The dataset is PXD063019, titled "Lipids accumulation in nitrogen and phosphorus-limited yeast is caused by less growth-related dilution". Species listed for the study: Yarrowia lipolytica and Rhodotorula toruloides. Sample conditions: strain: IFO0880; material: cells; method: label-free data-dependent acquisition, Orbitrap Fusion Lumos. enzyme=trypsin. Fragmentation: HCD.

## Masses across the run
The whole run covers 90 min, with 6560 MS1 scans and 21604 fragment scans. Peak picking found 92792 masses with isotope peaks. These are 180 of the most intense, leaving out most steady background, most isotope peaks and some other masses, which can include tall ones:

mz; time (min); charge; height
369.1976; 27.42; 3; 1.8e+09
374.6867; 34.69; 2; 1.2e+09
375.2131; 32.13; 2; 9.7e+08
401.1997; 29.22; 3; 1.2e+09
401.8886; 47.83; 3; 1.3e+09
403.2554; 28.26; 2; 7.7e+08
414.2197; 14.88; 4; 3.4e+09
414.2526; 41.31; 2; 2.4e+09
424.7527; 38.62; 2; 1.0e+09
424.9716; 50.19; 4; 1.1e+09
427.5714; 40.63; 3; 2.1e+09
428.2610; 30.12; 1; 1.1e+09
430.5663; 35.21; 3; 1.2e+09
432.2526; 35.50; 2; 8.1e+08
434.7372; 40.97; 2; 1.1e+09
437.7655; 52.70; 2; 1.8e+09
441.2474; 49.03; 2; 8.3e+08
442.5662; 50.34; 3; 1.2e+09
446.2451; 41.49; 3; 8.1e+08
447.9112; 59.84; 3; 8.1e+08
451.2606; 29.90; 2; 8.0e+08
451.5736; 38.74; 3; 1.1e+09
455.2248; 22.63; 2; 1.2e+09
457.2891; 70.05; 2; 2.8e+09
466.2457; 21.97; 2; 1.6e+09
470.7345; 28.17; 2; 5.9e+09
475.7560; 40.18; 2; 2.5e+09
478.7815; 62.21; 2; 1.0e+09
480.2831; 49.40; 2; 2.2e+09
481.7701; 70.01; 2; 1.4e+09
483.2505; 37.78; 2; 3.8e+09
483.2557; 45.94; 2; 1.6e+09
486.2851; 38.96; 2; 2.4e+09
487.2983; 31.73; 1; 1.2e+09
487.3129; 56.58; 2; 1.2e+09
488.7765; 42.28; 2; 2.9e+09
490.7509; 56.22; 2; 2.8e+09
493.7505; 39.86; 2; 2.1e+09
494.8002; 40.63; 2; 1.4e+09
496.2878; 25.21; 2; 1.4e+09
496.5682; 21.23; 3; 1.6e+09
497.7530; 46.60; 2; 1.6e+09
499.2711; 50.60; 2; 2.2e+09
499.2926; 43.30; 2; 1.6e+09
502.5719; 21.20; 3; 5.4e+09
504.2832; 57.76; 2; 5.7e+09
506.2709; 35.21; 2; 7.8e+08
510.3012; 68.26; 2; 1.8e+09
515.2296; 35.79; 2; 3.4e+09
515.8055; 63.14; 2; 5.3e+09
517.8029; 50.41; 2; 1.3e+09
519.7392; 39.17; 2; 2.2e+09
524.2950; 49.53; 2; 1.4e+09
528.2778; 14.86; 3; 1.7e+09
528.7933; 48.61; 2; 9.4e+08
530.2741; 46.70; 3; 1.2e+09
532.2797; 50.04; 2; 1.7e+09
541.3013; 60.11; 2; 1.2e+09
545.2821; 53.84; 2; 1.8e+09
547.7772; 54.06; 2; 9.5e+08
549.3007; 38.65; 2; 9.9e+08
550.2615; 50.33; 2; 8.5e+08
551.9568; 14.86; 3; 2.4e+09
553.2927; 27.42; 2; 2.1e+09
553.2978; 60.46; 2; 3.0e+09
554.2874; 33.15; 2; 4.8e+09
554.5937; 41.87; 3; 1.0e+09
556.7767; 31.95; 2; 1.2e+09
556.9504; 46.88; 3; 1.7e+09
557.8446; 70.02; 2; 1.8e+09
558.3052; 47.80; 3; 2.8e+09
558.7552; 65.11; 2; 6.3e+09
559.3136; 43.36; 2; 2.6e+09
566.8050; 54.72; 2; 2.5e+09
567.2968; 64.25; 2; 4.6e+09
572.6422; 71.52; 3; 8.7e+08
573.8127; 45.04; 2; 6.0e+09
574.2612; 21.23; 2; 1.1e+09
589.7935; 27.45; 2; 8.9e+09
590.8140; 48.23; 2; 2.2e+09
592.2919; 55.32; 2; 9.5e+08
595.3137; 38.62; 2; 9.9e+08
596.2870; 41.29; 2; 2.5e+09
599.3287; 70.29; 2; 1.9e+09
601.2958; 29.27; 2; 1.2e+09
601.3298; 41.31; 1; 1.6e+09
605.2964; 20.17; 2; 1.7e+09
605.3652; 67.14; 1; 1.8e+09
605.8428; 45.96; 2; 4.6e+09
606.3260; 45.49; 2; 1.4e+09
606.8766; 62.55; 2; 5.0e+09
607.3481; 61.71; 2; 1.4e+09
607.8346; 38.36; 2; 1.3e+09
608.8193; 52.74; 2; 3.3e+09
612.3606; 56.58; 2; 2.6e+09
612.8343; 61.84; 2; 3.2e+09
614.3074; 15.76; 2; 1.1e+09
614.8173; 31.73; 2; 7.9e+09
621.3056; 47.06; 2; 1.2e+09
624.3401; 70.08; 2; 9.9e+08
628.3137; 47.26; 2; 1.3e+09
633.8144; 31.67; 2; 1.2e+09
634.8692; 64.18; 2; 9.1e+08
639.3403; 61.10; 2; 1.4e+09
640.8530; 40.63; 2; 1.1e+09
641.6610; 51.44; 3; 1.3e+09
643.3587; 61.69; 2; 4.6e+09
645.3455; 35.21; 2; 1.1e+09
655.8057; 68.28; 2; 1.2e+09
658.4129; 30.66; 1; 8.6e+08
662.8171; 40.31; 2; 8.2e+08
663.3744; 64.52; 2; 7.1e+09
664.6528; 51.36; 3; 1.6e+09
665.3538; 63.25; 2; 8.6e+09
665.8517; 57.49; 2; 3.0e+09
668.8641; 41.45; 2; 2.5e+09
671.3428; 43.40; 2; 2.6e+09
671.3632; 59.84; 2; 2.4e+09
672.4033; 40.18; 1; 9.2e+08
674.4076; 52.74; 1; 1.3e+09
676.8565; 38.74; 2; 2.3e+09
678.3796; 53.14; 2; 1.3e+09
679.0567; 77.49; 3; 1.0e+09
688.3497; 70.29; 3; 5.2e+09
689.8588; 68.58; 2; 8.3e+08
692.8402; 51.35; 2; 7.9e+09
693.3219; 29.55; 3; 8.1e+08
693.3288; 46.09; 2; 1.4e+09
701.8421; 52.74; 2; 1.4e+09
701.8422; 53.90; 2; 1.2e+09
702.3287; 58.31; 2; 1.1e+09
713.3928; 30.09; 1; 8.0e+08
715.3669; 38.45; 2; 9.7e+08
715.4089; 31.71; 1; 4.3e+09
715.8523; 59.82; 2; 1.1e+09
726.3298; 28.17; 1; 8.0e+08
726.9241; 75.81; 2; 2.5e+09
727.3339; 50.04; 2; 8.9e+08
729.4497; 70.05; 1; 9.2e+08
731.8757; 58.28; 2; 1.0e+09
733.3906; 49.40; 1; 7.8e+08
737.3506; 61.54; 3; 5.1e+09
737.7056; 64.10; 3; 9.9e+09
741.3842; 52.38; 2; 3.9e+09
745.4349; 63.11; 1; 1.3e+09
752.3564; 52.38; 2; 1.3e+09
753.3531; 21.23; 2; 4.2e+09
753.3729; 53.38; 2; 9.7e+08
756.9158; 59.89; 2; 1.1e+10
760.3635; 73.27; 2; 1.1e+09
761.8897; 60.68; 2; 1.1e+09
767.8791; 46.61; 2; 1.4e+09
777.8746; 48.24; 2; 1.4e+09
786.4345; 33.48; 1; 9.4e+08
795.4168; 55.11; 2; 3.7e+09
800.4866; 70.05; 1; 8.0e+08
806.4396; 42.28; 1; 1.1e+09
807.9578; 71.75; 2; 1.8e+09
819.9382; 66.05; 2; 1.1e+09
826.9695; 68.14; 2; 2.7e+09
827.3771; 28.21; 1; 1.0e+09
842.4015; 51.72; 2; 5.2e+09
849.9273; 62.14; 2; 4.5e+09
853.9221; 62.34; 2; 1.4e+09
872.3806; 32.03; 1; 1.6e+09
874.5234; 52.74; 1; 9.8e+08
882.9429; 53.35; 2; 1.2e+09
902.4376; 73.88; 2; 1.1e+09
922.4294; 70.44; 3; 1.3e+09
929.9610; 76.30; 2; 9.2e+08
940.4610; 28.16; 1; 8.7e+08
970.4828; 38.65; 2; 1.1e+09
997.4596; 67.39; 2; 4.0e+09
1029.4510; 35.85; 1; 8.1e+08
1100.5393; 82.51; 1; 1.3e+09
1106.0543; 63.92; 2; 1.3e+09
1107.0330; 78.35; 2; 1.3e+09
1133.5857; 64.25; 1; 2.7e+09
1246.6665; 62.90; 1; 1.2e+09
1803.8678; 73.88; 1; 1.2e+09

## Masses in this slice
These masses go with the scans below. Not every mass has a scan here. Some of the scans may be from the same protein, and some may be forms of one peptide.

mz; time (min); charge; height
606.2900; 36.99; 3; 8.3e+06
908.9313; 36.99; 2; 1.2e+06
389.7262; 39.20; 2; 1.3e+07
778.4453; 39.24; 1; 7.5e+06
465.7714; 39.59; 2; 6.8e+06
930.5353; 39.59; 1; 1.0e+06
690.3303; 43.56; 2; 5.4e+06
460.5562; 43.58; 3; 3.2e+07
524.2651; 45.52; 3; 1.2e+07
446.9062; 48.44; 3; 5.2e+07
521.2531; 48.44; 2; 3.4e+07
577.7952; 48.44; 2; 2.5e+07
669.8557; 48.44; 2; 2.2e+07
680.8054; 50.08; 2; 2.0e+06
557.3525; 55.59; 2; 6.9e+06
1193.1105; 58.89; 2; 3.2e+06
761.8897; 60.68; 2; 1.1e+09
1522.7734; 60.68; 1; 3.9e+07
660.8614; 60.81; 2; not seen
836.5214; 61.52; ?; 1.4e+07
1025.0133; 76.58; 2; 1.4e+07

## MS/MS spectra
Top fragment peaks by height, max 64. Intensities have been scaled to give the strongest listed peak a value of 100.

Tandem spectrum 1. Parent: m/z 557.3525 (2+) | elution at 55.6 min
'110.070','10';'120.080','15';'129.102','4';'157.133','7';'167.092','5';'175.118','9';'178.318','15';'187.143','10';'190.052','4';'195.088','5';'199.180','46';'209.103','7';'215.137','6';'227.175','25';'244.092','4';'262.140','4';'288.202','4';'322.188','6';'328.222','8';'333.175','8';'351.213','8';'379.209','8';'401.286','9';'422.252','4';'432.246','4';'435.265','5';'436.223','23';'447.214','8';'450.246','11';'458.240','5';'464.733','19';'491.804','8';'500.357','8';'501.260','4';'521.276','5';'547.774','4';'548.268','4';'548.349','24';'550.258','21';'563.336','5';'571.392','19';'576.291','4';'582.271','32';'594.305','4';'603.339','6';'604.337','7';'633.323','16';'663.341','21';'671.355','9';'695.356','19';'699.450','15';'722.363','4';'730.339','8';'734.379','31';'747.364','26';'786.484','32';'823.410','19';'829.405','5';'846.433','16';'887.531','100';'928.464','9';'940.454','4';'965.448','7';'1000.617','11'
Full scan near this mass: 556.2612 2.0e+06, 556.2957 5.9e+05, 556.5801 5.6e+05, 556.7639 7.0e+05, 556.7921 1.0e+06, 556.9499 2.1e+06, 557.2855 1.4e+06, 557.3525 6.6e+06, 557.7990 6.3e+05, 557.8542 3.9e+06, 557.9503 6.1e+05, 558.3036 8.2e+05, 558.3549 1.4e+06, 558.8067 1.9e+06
Fragment matches:
- y8, 887.531
- a2, 199.180
- y7, 786.484
- b2, 227.175
- precursor-H2O^2, 548.349
- y5, 571.392
- y6, 699.450
- y9, 1000.617
- y1, 175.118
- y3, 401.286
- y4, 500.357
- b3, 328.222
- y9-H2O^2, 491.804
- y8-H2O^2, 435.265
- y2, 288.202
First choice: ILTSQAVLIR
Match confidence: confident

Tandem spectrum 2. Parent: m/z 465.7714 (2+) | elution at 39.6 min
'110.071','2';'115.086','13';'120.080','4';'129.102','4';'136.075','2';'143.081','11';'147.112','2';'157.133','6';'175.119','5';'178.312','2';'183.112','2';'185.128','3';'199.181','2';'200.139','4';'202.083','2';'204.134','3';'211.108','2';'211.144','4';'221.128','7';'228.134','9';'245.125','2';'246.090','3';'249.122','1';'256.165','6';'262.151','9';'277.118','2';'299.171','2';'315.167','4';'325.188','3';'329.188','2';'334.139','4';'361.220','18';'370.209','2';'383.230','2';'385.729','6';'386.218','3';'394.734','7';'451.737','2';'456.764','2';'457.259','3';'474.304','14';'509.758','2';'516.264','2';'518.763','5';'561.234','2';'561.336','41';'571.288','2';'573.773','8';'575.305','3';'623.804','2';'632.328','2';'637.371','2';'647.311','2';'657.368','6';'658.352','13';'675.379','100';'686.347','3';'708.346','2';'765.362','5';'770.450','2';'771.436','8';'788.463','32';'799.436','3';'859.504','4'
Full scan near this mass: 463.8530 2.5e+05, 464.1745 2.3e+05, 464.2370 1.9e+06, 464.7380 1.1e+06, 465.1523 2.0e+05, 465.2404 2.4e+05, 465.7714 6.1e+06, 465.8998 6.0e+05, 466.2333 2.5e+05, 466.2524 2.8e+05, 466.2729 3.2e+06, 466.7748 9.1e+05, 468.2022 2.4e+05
Fragment matches:
- y6, 675.379
- y5, 561.336
- y7, 788.463
- y3, 361.220
- y4, 474.304
- y6-NH3, 658.352
- a2, 115.086
- b2, 143.081
- IN internal, 228.134
- y2, 262.151
- y7-NH3, 771.436
- y7^2, 394.734
- b3, 256.165
- y6-H2O, 657.368
- y7-H2O^2, 385.729
- AI-CO internal, 157.133
- y1, 175.119
- IN-CO internal, 200.139
- INS internal, 315.167
- y8, 859.504
- y7-NH3^2, 386.218
- AI internal, 185.128
- precursor-NH3^2, 457.259
- y6-H2O^2, 329.188
- y2-NH3, 245.125
- b4, 370.209
- y7-H2O, 770.450
- AIN internal, 299.171
- NS internal, 202.083
- precursor-H2O^2, 456.764
First choice: AAINSLVSR
Match confidence: confident

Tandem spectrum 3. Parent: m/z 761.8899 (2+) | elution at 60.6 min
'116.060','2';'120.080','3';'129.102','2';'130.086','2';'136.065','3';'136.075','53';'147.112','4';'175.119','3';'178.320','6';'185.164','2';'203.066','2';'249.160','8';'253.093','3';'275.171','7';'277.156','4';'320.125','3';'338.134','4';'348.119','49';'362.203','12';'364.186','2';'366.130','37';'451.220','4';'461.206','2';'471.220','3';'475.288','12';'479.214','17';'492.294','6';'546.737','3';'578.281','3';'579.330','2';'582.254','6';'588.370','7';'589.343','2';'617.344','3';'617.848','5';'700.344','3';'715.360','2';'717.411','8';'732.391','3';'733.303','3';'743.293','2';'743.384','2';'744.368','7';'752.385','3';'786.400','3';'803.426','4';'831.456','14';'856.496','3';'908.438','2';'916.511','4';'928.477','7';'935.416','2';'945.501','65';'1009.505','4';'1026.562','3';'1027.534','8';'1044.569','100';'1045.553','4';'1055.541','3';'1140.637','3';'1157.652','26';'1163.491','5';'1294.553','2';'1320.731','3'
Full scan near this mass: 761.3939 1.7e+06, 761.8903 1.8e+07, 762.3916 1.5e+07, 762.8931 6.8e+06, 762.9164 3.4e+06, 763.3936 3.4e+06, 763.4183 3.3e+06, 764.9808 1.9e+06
Fragment matches:
- y10, 1044.569
- y9, 945.501
- immonium Y, 136.075
- b3-H2O, 348.119
- b3, 366.130
- y11, 1157.652
- b4, 479.214
- y8, 831.456
- y5, 475.288
- y4, 362.203
- YI-CO internal, 249.160
- y10-NH3, 1027.534
- y7, 717.411
- y6, 588.370
- y9-NH3, 928.477
- y3, 275.171
- a4, 451.220
- YI internal, 277.156
- y1, 147.112
- a3, 338.134
- NNEI internal, 471.220
- b5, 578.281
- y10-H2O, 1026.562
- y1-H2O, 129.102
- SYI internal, 364.186
- y11^2, 579.330
- b2, 203.066
- b4-H2O, 461.206
- b8, 935.416
- y1-NH3, 130.086
First choice: DSYIVNNEILSGAK
Match confidence: confident

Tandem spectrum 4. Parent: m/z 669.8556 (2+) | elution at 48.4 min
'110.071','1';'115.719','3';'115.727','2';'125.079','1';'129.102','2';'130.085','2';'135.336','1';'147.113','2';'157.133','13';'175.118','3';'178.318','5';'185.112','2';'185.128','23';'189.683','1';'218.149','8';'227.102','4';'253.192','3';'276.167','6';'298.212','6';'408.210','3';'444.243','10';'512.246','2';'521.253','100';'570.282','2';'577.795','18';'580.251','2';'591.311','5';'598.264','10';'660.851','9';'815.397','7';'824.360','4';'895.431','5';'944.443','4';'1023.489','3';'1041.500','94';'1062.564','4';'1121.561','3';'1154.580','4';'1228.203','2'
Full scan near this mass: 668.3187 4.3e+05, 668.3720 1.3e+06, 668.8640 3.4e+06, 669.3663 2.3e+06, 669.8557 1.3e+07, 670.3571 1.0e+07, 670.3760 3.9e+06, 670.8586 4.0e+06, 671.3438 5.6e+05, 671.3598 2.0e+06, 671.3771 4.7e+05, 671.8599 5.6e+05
Fragment matches:
- y9^2, 521.253
- y9, 1041.500
- b2, 185.128
- y10^2, 577.795
- a2, 157.133
- y4, 444.243
- PESHF internal, 598.264
- precursor-H2O^2, 660.851
- y2, 218.149
- y7, 815.397
- b3, 298.212
- y5, 591.311
- y10, 1154.580
- y8, 944.443
- PE internal, 227.102
- b10, 1121.561
- y9-H2O, 1023.489
- y7^2, 408.210
- y9-H2O^2, 512.246
- y1, 147.113
- y1-H2O, 129.102
- y1-NH3, 130.085
- immonium H, 110.071
First choice: ALIPESHFPEAK
Match confidence: confident

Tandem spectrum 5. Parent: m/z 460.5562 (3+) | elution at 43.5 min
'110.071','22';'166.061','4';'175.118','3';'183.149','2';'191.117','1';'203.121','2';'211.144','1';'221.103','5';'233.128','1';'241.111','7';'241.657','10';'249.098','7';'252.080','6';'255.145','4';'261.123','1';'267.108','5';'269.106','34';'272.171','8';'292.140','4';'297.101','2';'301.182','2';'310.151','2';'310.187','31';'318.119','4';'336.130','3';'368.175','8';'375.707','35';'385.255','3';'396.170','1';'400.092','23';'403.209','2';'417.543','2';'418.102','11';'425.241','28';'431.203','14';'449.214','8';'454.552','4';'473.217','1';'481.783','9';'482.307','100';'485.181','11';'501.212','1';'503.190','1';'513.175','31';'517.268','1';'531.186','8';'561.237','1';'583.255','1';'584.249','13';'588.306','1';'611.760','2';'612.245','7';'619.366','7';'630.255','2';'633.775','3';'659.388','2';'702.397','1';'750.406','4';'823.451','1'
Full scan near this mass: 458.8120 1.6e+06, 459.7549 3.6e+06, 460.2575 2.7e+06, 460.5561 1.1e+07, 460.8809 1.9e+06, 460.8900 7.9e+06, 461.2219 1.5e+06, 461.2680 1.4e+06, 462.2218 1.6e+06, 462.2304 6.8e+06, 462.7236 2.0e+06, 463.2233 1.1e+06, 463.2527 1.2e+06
Fragment matches:
- y4, 482.307
- y6^2, 375.707
- MH internal, 269.106
- b4-H2O, 513.175
- y5^2, 310.187
- y7^2, 425.241
- b3-H2O, 400.092
- immonium H, 110.071
- b3, 418.102
- y4^2, 241.657
- y8^2, 481.783
- VMH internal, 368.175
- y2, 272.171
- b4, 531.186
- MH-CO internal, 241.111
- b5-H2O, 612.245
- y5, 619.366
- b2-H2O, 249.098
- b2, 267.108
- precursor-H2O^3, 454.552
- y2-NH3, 255.145
- y6, 750.406
- y3, 385.255
- y1, 175.118
- PL-CO internal, 183.149
- b5, 630.255
- y10^3, 417.543
- HC(+47.98)IV internal, 501.212
- PL internal, 211.144
- a4, 503.190
First choice: EHC(+47.98)IVMHPLPR
Match confidence: fairly confident

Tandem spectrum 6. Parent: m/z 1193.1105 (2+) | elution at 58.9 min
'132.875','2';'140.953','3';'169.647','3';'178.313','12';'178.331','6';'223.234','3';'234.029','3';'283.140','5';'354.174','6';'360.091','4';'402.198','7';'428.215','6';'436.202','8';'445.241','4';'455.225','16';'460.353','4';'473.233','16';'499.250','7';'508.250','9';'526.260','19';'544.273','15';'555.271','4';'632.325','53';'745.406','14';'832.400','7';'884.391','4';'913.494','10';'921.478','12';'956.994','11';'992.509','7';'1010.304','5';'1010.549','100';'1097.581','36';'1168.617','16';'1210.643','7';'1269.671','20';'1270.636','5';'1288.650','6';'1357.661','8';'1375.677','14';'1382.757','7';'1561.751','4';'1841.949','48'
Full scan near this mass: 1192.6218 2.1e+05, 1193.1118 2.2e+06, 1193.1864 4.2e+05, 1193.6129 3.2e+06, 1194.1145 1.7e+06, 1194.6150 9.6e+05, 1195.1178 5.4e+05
Fragment matches:
- y10, 1010.549
- y6, 632.325
- y19, 1841.949
- y11, 1097.581
- y13, 1269.671
- b7-H2O, 526.260
- b6-H2O, 455.225
- b6, 473.233
- y12, 1168.617
- b7, 544.273
- b16, 1375.677
- y7, 745.406
- y19^2, 921.478
- y20^2, 956.994
- y9, 913.494
- y4, 436.202
- b16-H2O, 1357.661
- b5, 402.198
- y21^2, 992.509
- y14, 1382.757
- b15, 1288.650
- b15-H2O, 1270.636
- a6, 445.241
First choice: AATSAAAPSSSTLTASPPALPVSDSK
Match confidence: fairly confident

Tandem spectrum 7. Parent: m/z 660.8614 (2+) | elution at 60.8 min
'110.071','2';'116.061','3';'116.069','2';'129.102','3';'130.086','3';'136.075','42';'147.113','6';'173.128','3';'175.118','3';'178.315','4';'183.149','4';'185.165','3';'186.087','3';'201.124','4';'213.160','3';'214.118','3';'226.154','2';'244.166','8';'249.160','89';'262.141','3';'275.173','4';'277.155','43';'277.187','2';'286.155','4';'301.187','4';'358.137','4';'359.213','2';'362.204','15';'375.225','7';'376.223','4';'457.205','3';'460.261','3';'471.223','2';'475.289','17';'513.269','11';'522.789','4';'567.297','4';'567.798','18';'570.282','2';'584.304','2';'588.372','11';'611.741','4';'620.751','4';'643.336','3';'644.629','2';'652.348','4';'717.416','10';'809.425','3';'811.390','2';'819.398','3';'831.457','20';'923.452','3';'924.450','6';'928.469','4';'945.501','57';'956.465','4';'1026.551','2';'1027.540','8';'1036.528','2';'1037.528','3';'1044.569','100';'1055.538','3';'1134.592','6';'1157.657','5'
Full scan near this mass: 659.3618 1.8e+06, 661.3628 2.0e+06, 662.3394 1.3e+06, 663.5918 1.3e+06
Against scan 3, this peptide measures about 202.06 Da lighter. Shared peaks include scan 3's y4, y5, y6, y7, y8, y9, y10 and y11. Shifted by that mass: that scan's b4 to 277.155 (b2 here), b5 to 376.223 (b3 here).
Fragment matches:
- y10, 1044.569
- a2, 249.160
- y9, 945.501
- b2, 277.155
- immonium Y, 136.075
- y8, 831.457
- y5, 475.289
- y4, 362.204
- y6, 588.372
- y7, 717.416
- y10-NH3, 1027.540
- y1, 147.113
- y11, 1157.657
- y2-NH3, 201.124
- y9-NH3, 928.469
- y10^2, 522.789
- NNE internal, 358.137
- y3, 275.173
- precursor-NH3^2, 652.348
- b3, 376.223
- IV-CO internal, 185.165
- y1-H2O, 129.102
- VNNE internal, 457.205
- VN internal, 214.118
- y1-NH3, 130.086
- IV internal, 213.160
- NNEI internal, 471.223
- y10-H2O, 1026.551
- y7^2, 359.213
First choice: YIVNNEILSGAK
Match confidence: confident

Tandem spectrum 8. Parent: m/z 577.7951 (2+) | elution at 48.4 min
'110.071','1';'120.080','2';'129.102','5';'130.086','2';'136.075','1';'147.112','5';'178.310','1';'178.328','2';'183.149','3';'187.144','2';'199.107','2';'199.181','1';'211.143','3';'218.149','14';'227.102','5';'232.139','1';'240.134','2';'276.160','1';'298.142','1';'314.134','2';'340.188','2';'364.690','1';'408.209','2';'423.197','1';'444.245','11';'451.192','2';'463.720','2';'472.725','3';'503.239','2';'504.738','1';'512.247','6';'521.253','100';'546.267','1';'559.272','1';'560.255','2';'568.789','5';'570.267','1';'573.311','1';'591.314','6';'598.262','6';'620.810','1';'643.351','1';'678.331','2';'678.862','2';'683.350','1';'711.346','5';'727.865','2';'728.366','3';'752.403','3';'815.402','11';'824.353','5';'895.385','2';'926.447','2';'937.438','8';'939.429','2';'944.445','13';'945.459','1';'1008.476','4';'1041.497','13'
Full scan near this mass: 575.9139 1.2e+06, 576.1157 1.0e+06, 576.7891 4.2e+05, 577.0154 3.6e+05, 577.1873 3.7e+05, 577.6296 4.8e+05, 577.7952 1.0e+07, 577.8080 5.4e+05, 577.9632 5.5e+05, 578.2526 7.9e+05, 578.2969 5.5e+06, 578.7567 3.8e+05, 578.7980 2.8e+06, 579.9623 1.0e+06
Compared with scan 4, the neutral mass is about 184.12 Da lighter. The two peak together, so the shorter may have broken off the longer in the ion source. Shared peaks include scan 4's y2, y4, y5, y7, y7^2, y8, y9 and y9^2. Shifted by that mass: that scan's b10 to 937.438 (b8 here).
Fragment matches:
- y9^2, 521.253
- y2, 218.149
- y9, 1041.497
- y8, 944.445
- y7, 815.402
- y4, 444.245
- b8, 937.438
- y5, 591.314
- PESHF internal, 598.262
- y9-H2O^2, 512.247
- y1, 147.112
- b6, 711.346
- y1-H2O, 129.102
- PE internal, 227.102
- precursor-H2O^2, 568.789
- b9, 1008.476
- b2, 211.143
- a2, 183.149
- y6, 728.366
- y8^2, 472.725
- y7^2, 408.209
- PES internal, 314.134
- PESH internal, 451.192
- b3, 340.188
- y8-H2O^2, 463.720
- immonium F, 120.080
- PE-CO internal, 199.107
- y1-NH3, 130.086
- a6, 683.350
- b9^2, 504.738
- y6^2, 364.690
- immonium H, 110.071
- b5-H2O, 546.267
First choice: IPESHFPEAK
Match confidence: confident

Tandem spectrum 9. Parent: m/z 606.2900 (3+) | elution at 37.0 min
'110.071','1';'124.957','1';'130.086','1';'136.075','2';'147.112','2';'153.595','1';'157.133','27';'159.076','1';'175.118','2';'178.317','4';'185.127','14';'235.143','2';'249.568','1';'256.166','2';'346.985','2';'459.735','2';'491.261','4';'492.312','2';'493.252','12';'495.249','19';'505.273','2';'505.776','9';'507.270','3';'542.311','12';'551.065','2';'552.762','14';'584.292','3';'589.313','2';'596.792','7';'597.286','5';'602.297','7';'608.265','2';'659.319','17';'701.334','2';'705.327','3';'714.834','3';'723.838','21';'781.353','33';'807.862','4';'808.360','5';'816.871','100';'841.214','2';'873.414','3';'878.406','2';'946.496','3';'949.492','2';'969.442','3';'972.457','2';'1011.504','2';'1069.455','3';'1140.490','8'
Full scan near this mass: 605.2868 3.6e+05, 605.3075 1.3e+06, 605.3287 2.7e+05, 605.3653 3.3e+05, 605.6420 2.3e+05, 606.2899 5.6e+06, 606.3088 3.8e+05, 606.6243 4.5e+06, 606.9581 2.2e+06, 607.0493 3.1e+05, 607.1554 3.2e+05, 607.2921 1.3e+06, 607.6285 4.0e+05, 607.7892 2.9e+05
Fragment matches:
- y15^2, 816.871
- y14^2, 781.353
- a2, 157.133
- y13^2, 723.838
- y9^2, 495.249
- y12^2, 659.319
- y10^2, 552.762
- b2, 185.127
- y4, 493.252
- y11^2, 602.297
- y15-NH3^2, 808.360
- y15-H2O^2, 807.862
- y6, 705.327
- y13-H2O^2, 714.834
- y16^2, 873.414
- y9-NH3, 972.457
- b3, 256.166
- y8^2, 459.735
- y1, 175.118
First choice: ALADENVDAGRPDGFNR
Match confidence: confident

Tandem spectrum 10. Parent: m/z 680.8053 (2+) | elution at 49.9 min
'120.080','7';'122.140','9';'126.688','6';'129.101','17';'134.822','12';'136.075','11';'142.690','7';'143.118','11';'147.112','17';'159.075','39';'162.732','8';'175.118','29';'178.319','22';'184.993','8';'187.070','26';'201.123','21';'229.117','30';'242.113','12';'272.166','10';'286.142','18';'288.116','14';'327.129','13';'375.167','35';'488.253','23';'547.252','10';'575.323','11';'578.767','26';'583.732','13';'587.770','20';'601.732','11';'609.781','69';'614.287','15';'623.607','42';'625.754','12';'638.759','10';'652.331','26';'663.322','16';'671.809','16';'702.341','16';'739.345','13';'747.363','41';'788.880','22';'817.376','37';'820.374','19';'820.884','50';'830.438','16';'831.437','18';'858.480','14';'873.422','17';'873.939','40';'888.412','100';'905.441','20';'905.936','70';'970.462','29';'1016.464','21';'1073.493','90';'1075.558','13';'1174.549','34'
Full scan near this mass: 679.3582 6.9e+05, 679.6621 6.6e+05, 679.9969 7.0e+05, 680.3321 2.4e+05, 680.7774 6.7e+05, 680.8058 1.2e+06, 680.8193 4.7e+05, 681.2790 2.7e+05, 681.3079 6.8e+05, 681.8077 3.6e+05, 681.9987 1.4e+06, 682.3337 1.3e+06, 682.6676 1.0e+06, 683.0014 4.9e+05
Fragment matches:
- y7, 888.412
- y9, 1073.493
- a2, 159.075
- y6, 817.376
- y2, 375.167
- y10, 1174.549
- b2, 187.070
- y10-H2O^2, 578.767
- y3, 488.253
- y8, 1016.464
- y10^2, 587.770
- y1-H2O, 129.101
- y1, 147.112
- y5, 702.341
- precursor-H2O^2, 671.809
- y11-H2O^2, 614.287
- b3, 288.116
- b4-H2O, 327.129
First choice: DATGQADDVLC(+125.05)K
Match confidence: confident

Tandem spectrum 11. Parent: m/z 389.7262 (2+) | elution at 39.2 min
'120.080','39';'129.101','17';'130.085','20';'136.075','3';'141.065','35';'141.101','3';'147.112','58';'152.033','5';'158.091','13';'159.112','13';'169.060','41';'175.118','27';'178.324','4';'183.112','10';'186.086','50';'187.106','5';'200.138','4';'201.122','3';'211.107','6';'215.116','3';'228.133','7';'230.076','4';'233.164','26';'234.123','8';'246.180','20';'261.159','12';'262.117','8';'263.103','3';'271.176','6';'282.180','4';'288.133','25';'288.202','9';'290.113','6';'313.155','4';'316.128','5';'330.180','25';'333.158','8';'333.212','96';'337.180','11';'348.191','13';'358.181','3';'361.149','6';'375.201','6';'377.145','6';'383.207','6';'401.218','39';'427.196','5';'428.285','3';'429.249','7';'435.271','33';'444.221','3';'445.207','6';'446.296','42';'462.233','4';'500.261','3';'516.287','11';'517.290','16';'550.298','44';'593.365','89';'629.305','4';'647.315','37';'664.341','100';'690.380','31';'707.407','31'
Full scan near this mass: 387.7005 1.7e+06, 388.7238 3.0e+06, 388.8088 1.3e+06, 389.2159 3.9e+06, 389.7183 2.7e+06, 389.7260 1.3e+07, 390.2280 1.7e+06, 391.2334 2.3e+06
Fragment matches:
- y3, 333.212
- y5, 593.365
- y1, 147.112
- b2, 186.086
- y4, 446.296
- b2-NH3, 169.060
- immonium F, 120.080
- y6, 707.407
- y6-NH3, 690.380
- FI-CO internal, 233.164
- FIS-H2O internal, 330.180
- y2, 246.180
- y1-NH3, 130.085
- y1-H2O, 129.101
- SV-CO internal, 159.112
- FIS internal, 348.191
- a2, 158.091
- FI internal, 261.159
- IS-H2O internal, 183.112
- NF internal, 262.117
- b3, 333.158
- NF-CO internal, 234.123
- NFI internal, 375.201
- b3-NH3, 316.128
- SV internal, 187.106
- NFIS internal, 462.233
- y4-H2O, 428.285
- IS internal, 201.122
First choice: ANFISVK
Match confidence: confident

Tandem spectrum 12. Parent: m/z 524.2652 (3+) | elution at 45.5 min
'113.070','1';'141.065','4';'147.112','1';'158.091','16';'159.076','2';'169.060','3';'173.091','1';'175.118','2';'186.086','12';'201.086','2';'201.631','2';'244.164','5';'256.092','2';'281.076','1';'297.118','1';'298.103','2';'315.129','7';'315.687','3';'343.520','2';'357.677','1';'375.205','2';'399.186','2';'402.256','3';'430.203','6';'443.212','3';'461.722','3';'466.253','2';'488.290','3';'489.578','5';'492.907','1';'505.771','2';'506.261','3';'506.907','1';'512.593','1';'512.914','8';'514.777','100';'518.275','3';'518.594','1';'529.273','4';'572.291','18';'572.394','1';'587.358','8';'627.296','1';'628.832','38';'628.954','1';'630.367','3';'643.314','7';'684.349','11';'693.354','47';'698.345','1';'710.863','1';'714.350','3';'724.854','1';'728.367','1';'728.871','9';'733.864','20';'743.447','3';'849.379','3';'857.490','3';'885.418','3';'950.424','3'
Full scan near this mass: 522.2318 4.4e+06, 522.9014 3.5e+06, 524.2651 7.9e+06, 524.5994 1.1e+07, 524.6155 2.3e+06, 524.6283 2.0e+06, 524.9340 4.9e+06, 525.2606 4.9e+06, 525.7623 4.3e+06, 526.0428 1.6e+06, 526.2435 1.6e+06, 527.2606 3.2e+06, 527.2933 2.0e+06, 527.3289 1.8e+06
Fragment matches:
- y9^2, 514.777
- y12^2, 693.354
- y11^2, 628.832
- y10^2, 572.291
- a2, 158.091
- b2, 186.086
- y12-H2O^2, 684.349
- y13^2, 728.871
- b3, 315.129
- y3, 402.256
- b2-NH3, 169.060
- y9-NH3^2, 506.261
- y5^2, 315.687
- VDLD internal, 443.212
- y5, 630.367
- y9-H2O^2, 505.771
- y1, 175.118
- DPSV internal, 399.186
- y8^2, 466.253
- y3^2, 201.631
- AE internal, 201.086
- b3-NH3, 298.103
- AE-CO internal, 173.091
- precursor-NH3^3, 518.594
- b3-H2O, 297.118
- y6-NH3, 728.367
- PSVDLD internal, 627.296
First choice: NAELDPSVDLDARR
Match confidence: confident

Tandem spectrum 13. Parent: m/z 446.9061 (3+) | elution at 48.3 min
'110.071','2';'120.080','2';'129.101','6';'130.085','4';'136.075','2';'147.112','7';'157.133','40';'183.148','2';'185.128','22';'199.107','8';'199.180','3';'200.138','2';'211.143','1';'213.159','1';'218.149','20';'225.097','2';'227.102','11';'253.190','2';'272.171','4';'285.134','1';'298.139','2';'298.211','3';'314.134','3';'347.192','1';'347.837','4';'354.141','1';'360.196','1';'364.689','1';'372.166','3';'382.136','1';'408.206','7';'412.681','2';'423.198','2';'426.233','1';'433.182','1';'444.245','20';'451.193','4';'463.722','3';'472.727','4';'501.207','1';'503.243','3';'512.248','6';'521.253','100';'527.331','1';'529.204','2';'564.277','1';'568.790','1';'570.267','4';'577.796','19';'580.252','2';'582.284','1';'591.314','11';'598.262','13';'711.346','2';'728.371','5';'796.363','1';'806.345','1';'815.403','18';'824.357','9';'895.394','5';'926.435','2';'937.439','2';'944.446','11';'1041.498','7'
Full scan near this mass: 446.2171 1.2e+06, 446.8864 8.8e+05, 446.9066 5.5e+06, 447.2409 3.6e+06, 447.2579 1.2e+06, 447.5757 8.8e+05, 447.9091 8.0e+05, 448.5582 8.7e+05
Same neutral mass as scan 4, in a different charge state and at about the same time. Shared peaks include scan 4's y4, y5, y7, y7^2, y8, y9, y9^2 and y10^2.
Fragment matches:
- y9^2, 521.253
- a2, 157.133
- b2, 185.128
- y2, 218.149
- y4, 444.245
- y10^2, 577.796
- y7, 815.403
- PESHF internal, 598.262
- y8, 944.446
- y5, 591.314
- PE internal, 227.102
- PE-CO internal, 199.107
- y9, 1041.498
- y7^2, 408.206
- y1, 147.112
- y1-H2O, 129.101
- y9-H2O^2, 512.248
- y6, 728.371
- PESH internal, 451.193
- y8^2, 472.727
- y1-NH3, 130.085
- y9^3, 347.837
- PES internal, 314.134
- y8-H2O^2, 463.722
- b3, 298.211
- SHF internal, 372.166
- PEA internal, 298.139
- SH internal, 225.097
- immonium F, 120.080
- y2-H2O, 200.138
- y6-NH3, 711.346
- IP-CO internal, 183.148
- y8-H2O, 926.435
- immonium H, 110.071
- IP internal, 211.143
- y6^2, 364.689
- ESH internal, 354.141
- HF internal, 285.134
- y3, 347.192
- y4-H2O, 426.233
- ESHF internal, 501.207
- y10-H2O^2, 568.790
First choice: ALIPESHFPEAK
Match confidence: confident

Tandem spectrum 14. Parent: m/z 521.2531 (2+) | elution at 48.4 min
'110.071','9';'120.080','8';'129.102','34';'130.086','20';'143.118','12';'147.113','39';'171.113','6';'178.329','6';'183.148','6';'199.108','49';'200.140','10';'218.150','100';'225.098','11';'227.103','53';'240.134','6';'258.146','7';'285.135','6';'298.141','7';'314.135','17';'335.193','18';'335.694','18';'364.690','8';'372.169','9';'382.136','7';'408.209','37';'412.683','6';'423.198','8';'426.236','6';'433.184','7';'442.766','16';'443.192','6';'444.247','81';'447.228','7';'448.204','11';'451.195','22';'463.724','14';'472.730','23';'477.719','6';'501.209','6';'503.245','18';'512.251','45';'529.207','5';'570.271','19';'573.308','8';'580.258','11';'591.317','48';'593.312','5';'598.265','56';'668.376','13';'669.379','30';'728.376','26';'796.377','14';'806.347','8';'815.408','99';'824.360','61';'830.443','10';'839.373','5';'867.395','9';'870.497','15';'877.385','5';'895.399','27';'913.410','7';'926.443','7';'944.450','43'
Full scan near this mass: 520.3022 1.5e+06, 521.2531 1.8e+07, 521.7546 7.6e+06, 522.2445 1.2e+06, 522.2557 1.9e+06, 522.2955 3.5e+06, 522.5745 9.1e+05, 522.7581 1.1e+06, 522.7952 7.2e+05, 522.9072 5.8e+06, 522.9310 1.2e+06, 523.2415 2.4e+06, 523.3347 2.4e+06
Compared with scan 8, the neutral mass is about 113.08 Da lighter. The two peak together, so the shorter may have broken off the longer in the ion source. Recurring here: that scan's y4, y5, y6, y6^2, y7, y7^2, y8 and y8^2. Moved by the same mass, divided by the ion's charge: that scan's b3 to 227.103 (b2 here), b6 to 598.265 (b5 here), b8 to 824.360 (b7 here), b9 to 895.399 (b8 here), b9^2 to 448.204 (b8^2 here).
Fragment matches:
- y2, 218.150
- y7, 815.408
- y4, 444.247
- b7, 824.360
- b5, 598.265
- b2, 227.103
- a2, 199.108
- y5, 591.317
- precursor-H2O^2, 512.251
- y8, 944.450
- y1, 147.113
- y7^2, 408.209
- y1-H2O, 129.102
- b8, 895.399
- y6, 728.376
- y8^2, 472.730
- b4, 451.195
- y1-NH3, 130.086
- a5, 570.271
- b3, 314.135
- y8-H2O^2, 463.724
- SH internal, 225.098
- b8^2, 448.204
- b5-H2O, 580.258
- y2-H2O, 200.140
- SHF internal, 372.169
- immonium H, 110.071
- y6^2, 364.690
- immonium F, 120.080
- b7-H2O, 806.347
- y5-H2O, 573.308
- a4, 423.198
- PEA internal, 298.141
- b4-H2O, 433.184
- y8-H2O, 926.443
- y4-H2O, 426.236
- ESHF internal, 501.209
- HF internal, 285.135
- b7^2, 412.683
- b8-H2O, 877.385
First choice: PESHFPEAK
Match confidence: confident

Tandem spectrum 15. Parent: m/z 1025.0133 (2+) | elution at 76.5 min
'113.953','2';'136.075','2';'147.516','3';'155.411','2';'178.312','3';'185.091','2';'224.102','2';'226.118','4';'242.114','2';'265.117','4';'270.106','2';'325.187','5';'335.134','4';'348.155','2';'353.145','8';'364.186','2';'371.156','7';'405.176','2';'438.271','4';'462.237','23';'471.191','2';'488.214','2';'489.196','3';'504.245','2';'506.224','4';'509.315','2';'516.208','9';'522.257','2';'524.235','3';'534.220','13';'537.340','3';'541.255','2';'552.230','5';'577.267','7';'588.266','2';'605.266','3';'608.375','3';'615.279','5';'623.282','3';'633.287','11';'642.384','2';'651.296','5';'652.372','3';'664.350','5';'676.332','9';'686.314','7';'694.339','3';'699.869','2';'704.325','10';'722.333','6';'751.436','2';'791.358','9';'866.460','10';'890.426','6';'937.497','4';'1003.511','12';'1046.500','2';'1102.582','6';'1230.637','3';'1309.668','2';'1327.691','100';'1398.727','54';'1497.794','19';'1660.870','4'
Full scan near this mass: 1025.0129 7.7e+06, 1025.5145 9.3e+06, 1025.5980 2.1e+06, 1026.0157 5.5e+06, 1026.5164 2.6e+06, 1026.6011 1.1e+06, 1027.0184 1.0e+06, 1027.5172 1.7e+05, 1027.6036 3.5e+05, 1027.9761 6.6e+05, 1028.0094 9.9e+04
Fragment matches:
- y12, 1327.691
- y13, 1398.727
- y4, 462.237
- y14, 1497.794
- b5-H2O, 534.220
- y9, 1003.511
- b6-H2O, 633.287
- b7-H2O, 704.325
- y7, 791.358
- y6, 676.332
- b4-H2O, 371.156
- y5, 577.267
- y8, 890.426
- b7, 722.333
- y10, 1102.582
- b6, 651.296
- y12^2, 664.350
- b5, 552.230
- PQV internal, 325.187
- y15, 1660.870
- PQ internal, 226.118
- TY internal, 265.117
- PQVL internal, 438.271
- a7, 694.339
- PQVLV internal, 537.340
- y11, 1230.637
- a5, 524.235
- TYV internal, 364.186
- y13^2, 699.869
- PS internal, 185.091
- y12-H2O, 1309.668
- b3-H2O, 270.106
- y3-NH3, 348.155
- immonium Y, 136.075
First choice: EGTTYVAPQVLVDVDPSMK
Match confidence: confident

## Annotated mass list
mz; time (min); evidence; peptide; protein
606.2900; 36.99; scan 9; ALADENVDAGRPDGFNR; Succinate semialdehyde dehydrogenase (A0A2T0A4G9)
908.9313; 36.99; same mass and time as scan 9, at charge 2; ALADENVDAGRPDGFNR; Succinate semialdehyde dehydrogenase (A0A2T0A4G9)
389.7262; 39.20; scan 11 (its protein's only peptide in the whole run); ANFISVK; Cell division control protein 48 (A0A1D8NN46) (rests on one peptide)
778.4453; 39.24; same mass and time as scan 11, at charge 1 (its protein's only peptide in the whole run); ANFISVK; Cell division control protein 48 (A0A1D8NN46) (rests on one peptide)
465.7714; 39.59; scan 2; AAINSLVSR; non-specific serine/threonine protein kinase (A0A0K3C8B4)
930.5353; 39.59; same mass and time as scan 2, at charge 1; AAINSLVSR; non-specific serine/threonine protein kinase (A0A0K3C8B4)
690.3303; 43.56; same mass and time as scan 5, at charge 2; EHC(+47.98)IVMHPLPR; Ammonium-dependent carbamoyl phosphate synthetase (A0A2T0A411)
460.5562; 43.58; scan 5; EHC(+47.98)IVMHPLPR; Ammonium-dependent carbamoyl phosphate synthetase (A0A2T0A411)
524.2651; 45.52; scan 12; NAELDPSVDLDARR; Ammonium-dependent carbamoyl phosphate synthetase (A0A2T0A411)
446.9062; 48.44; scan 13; ALIPESHFPEAK; Succinate semialdehyde dehydrogenase (A0A2T0A4G9)
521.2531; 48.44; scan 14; PESHFPEAK; Succinate semialdehyde dehydrogenase (A0A2T0A4G9)
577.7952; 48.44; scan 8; IPESHFPEAK; Succinate semialdehyde dehydrogenase (A0A2T0A4G9)
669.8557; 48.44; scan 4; ALIPESHFPEAK; Succinate semialdehyde dehydrogenase (A0A2T0A4G9)
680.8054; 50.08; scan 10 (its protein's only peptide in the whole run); DATGQADDVLC(+125.05)K; Decapping nuclease (A0A0K3C4H9) (rests on one peptide)
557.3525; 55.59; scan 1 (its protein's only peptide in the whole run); ILTSQAVLIR; ATP phosphoribosyltransferase (A0A2T0A1B0) (rests on one peptide)
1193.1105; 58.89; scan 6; AATSAAAPSSSTLTASPPALPVSDSK; non-specific serine/threonine protein kinase (A0A0K3C8B4)
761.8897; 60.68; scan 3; DSYIVNNEILSGAK; Ammonium-dependent carbamoyl phosphate synthetase (A0A2T0A411)
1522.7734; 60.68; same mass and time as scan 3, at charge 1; DSYIVNNEILSGAK; Ammonium-dependent carbamoyl phosphate synthetase (A0A2T0A411)
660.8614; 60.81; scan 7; YIVNNEILSGAK; Ammonium-dependent carbamoyl phosphate synthetase (A0A2T0A411)
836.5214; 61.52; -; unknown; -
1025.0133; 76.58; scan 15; EGTTYVAPQVLVDVDPSMK; Succinate semialdehyde dehydrogenase (A0A2T0A4G9)

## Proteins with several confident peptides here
- Scans 2 and 6: 2 peptides of non-specific serine/threonine protein kinase (FGENESH: predicted gene_1.596, A0A0K3C8B4). These scans cover residues 913-938 and 1051-1059 of its 1252 residues.
- Scans 3, 5, 7 and 12: 4 peptides of Ammonium-dependent carbamoyl phosphate synthetase (AAT19DRAFT_16681, A0A2T0A411). These scans cover residues 2189-2227 of its 2253 residues.
- Scans 4, 8, 9, 13, 14 and 15: 5 peptides of Succinate semialdehyde dehydrogenase (AAT19DRAFT_16836, A0A2T0A4G9). These scans cover residues 106-122 and 341-371 of its 472 residues.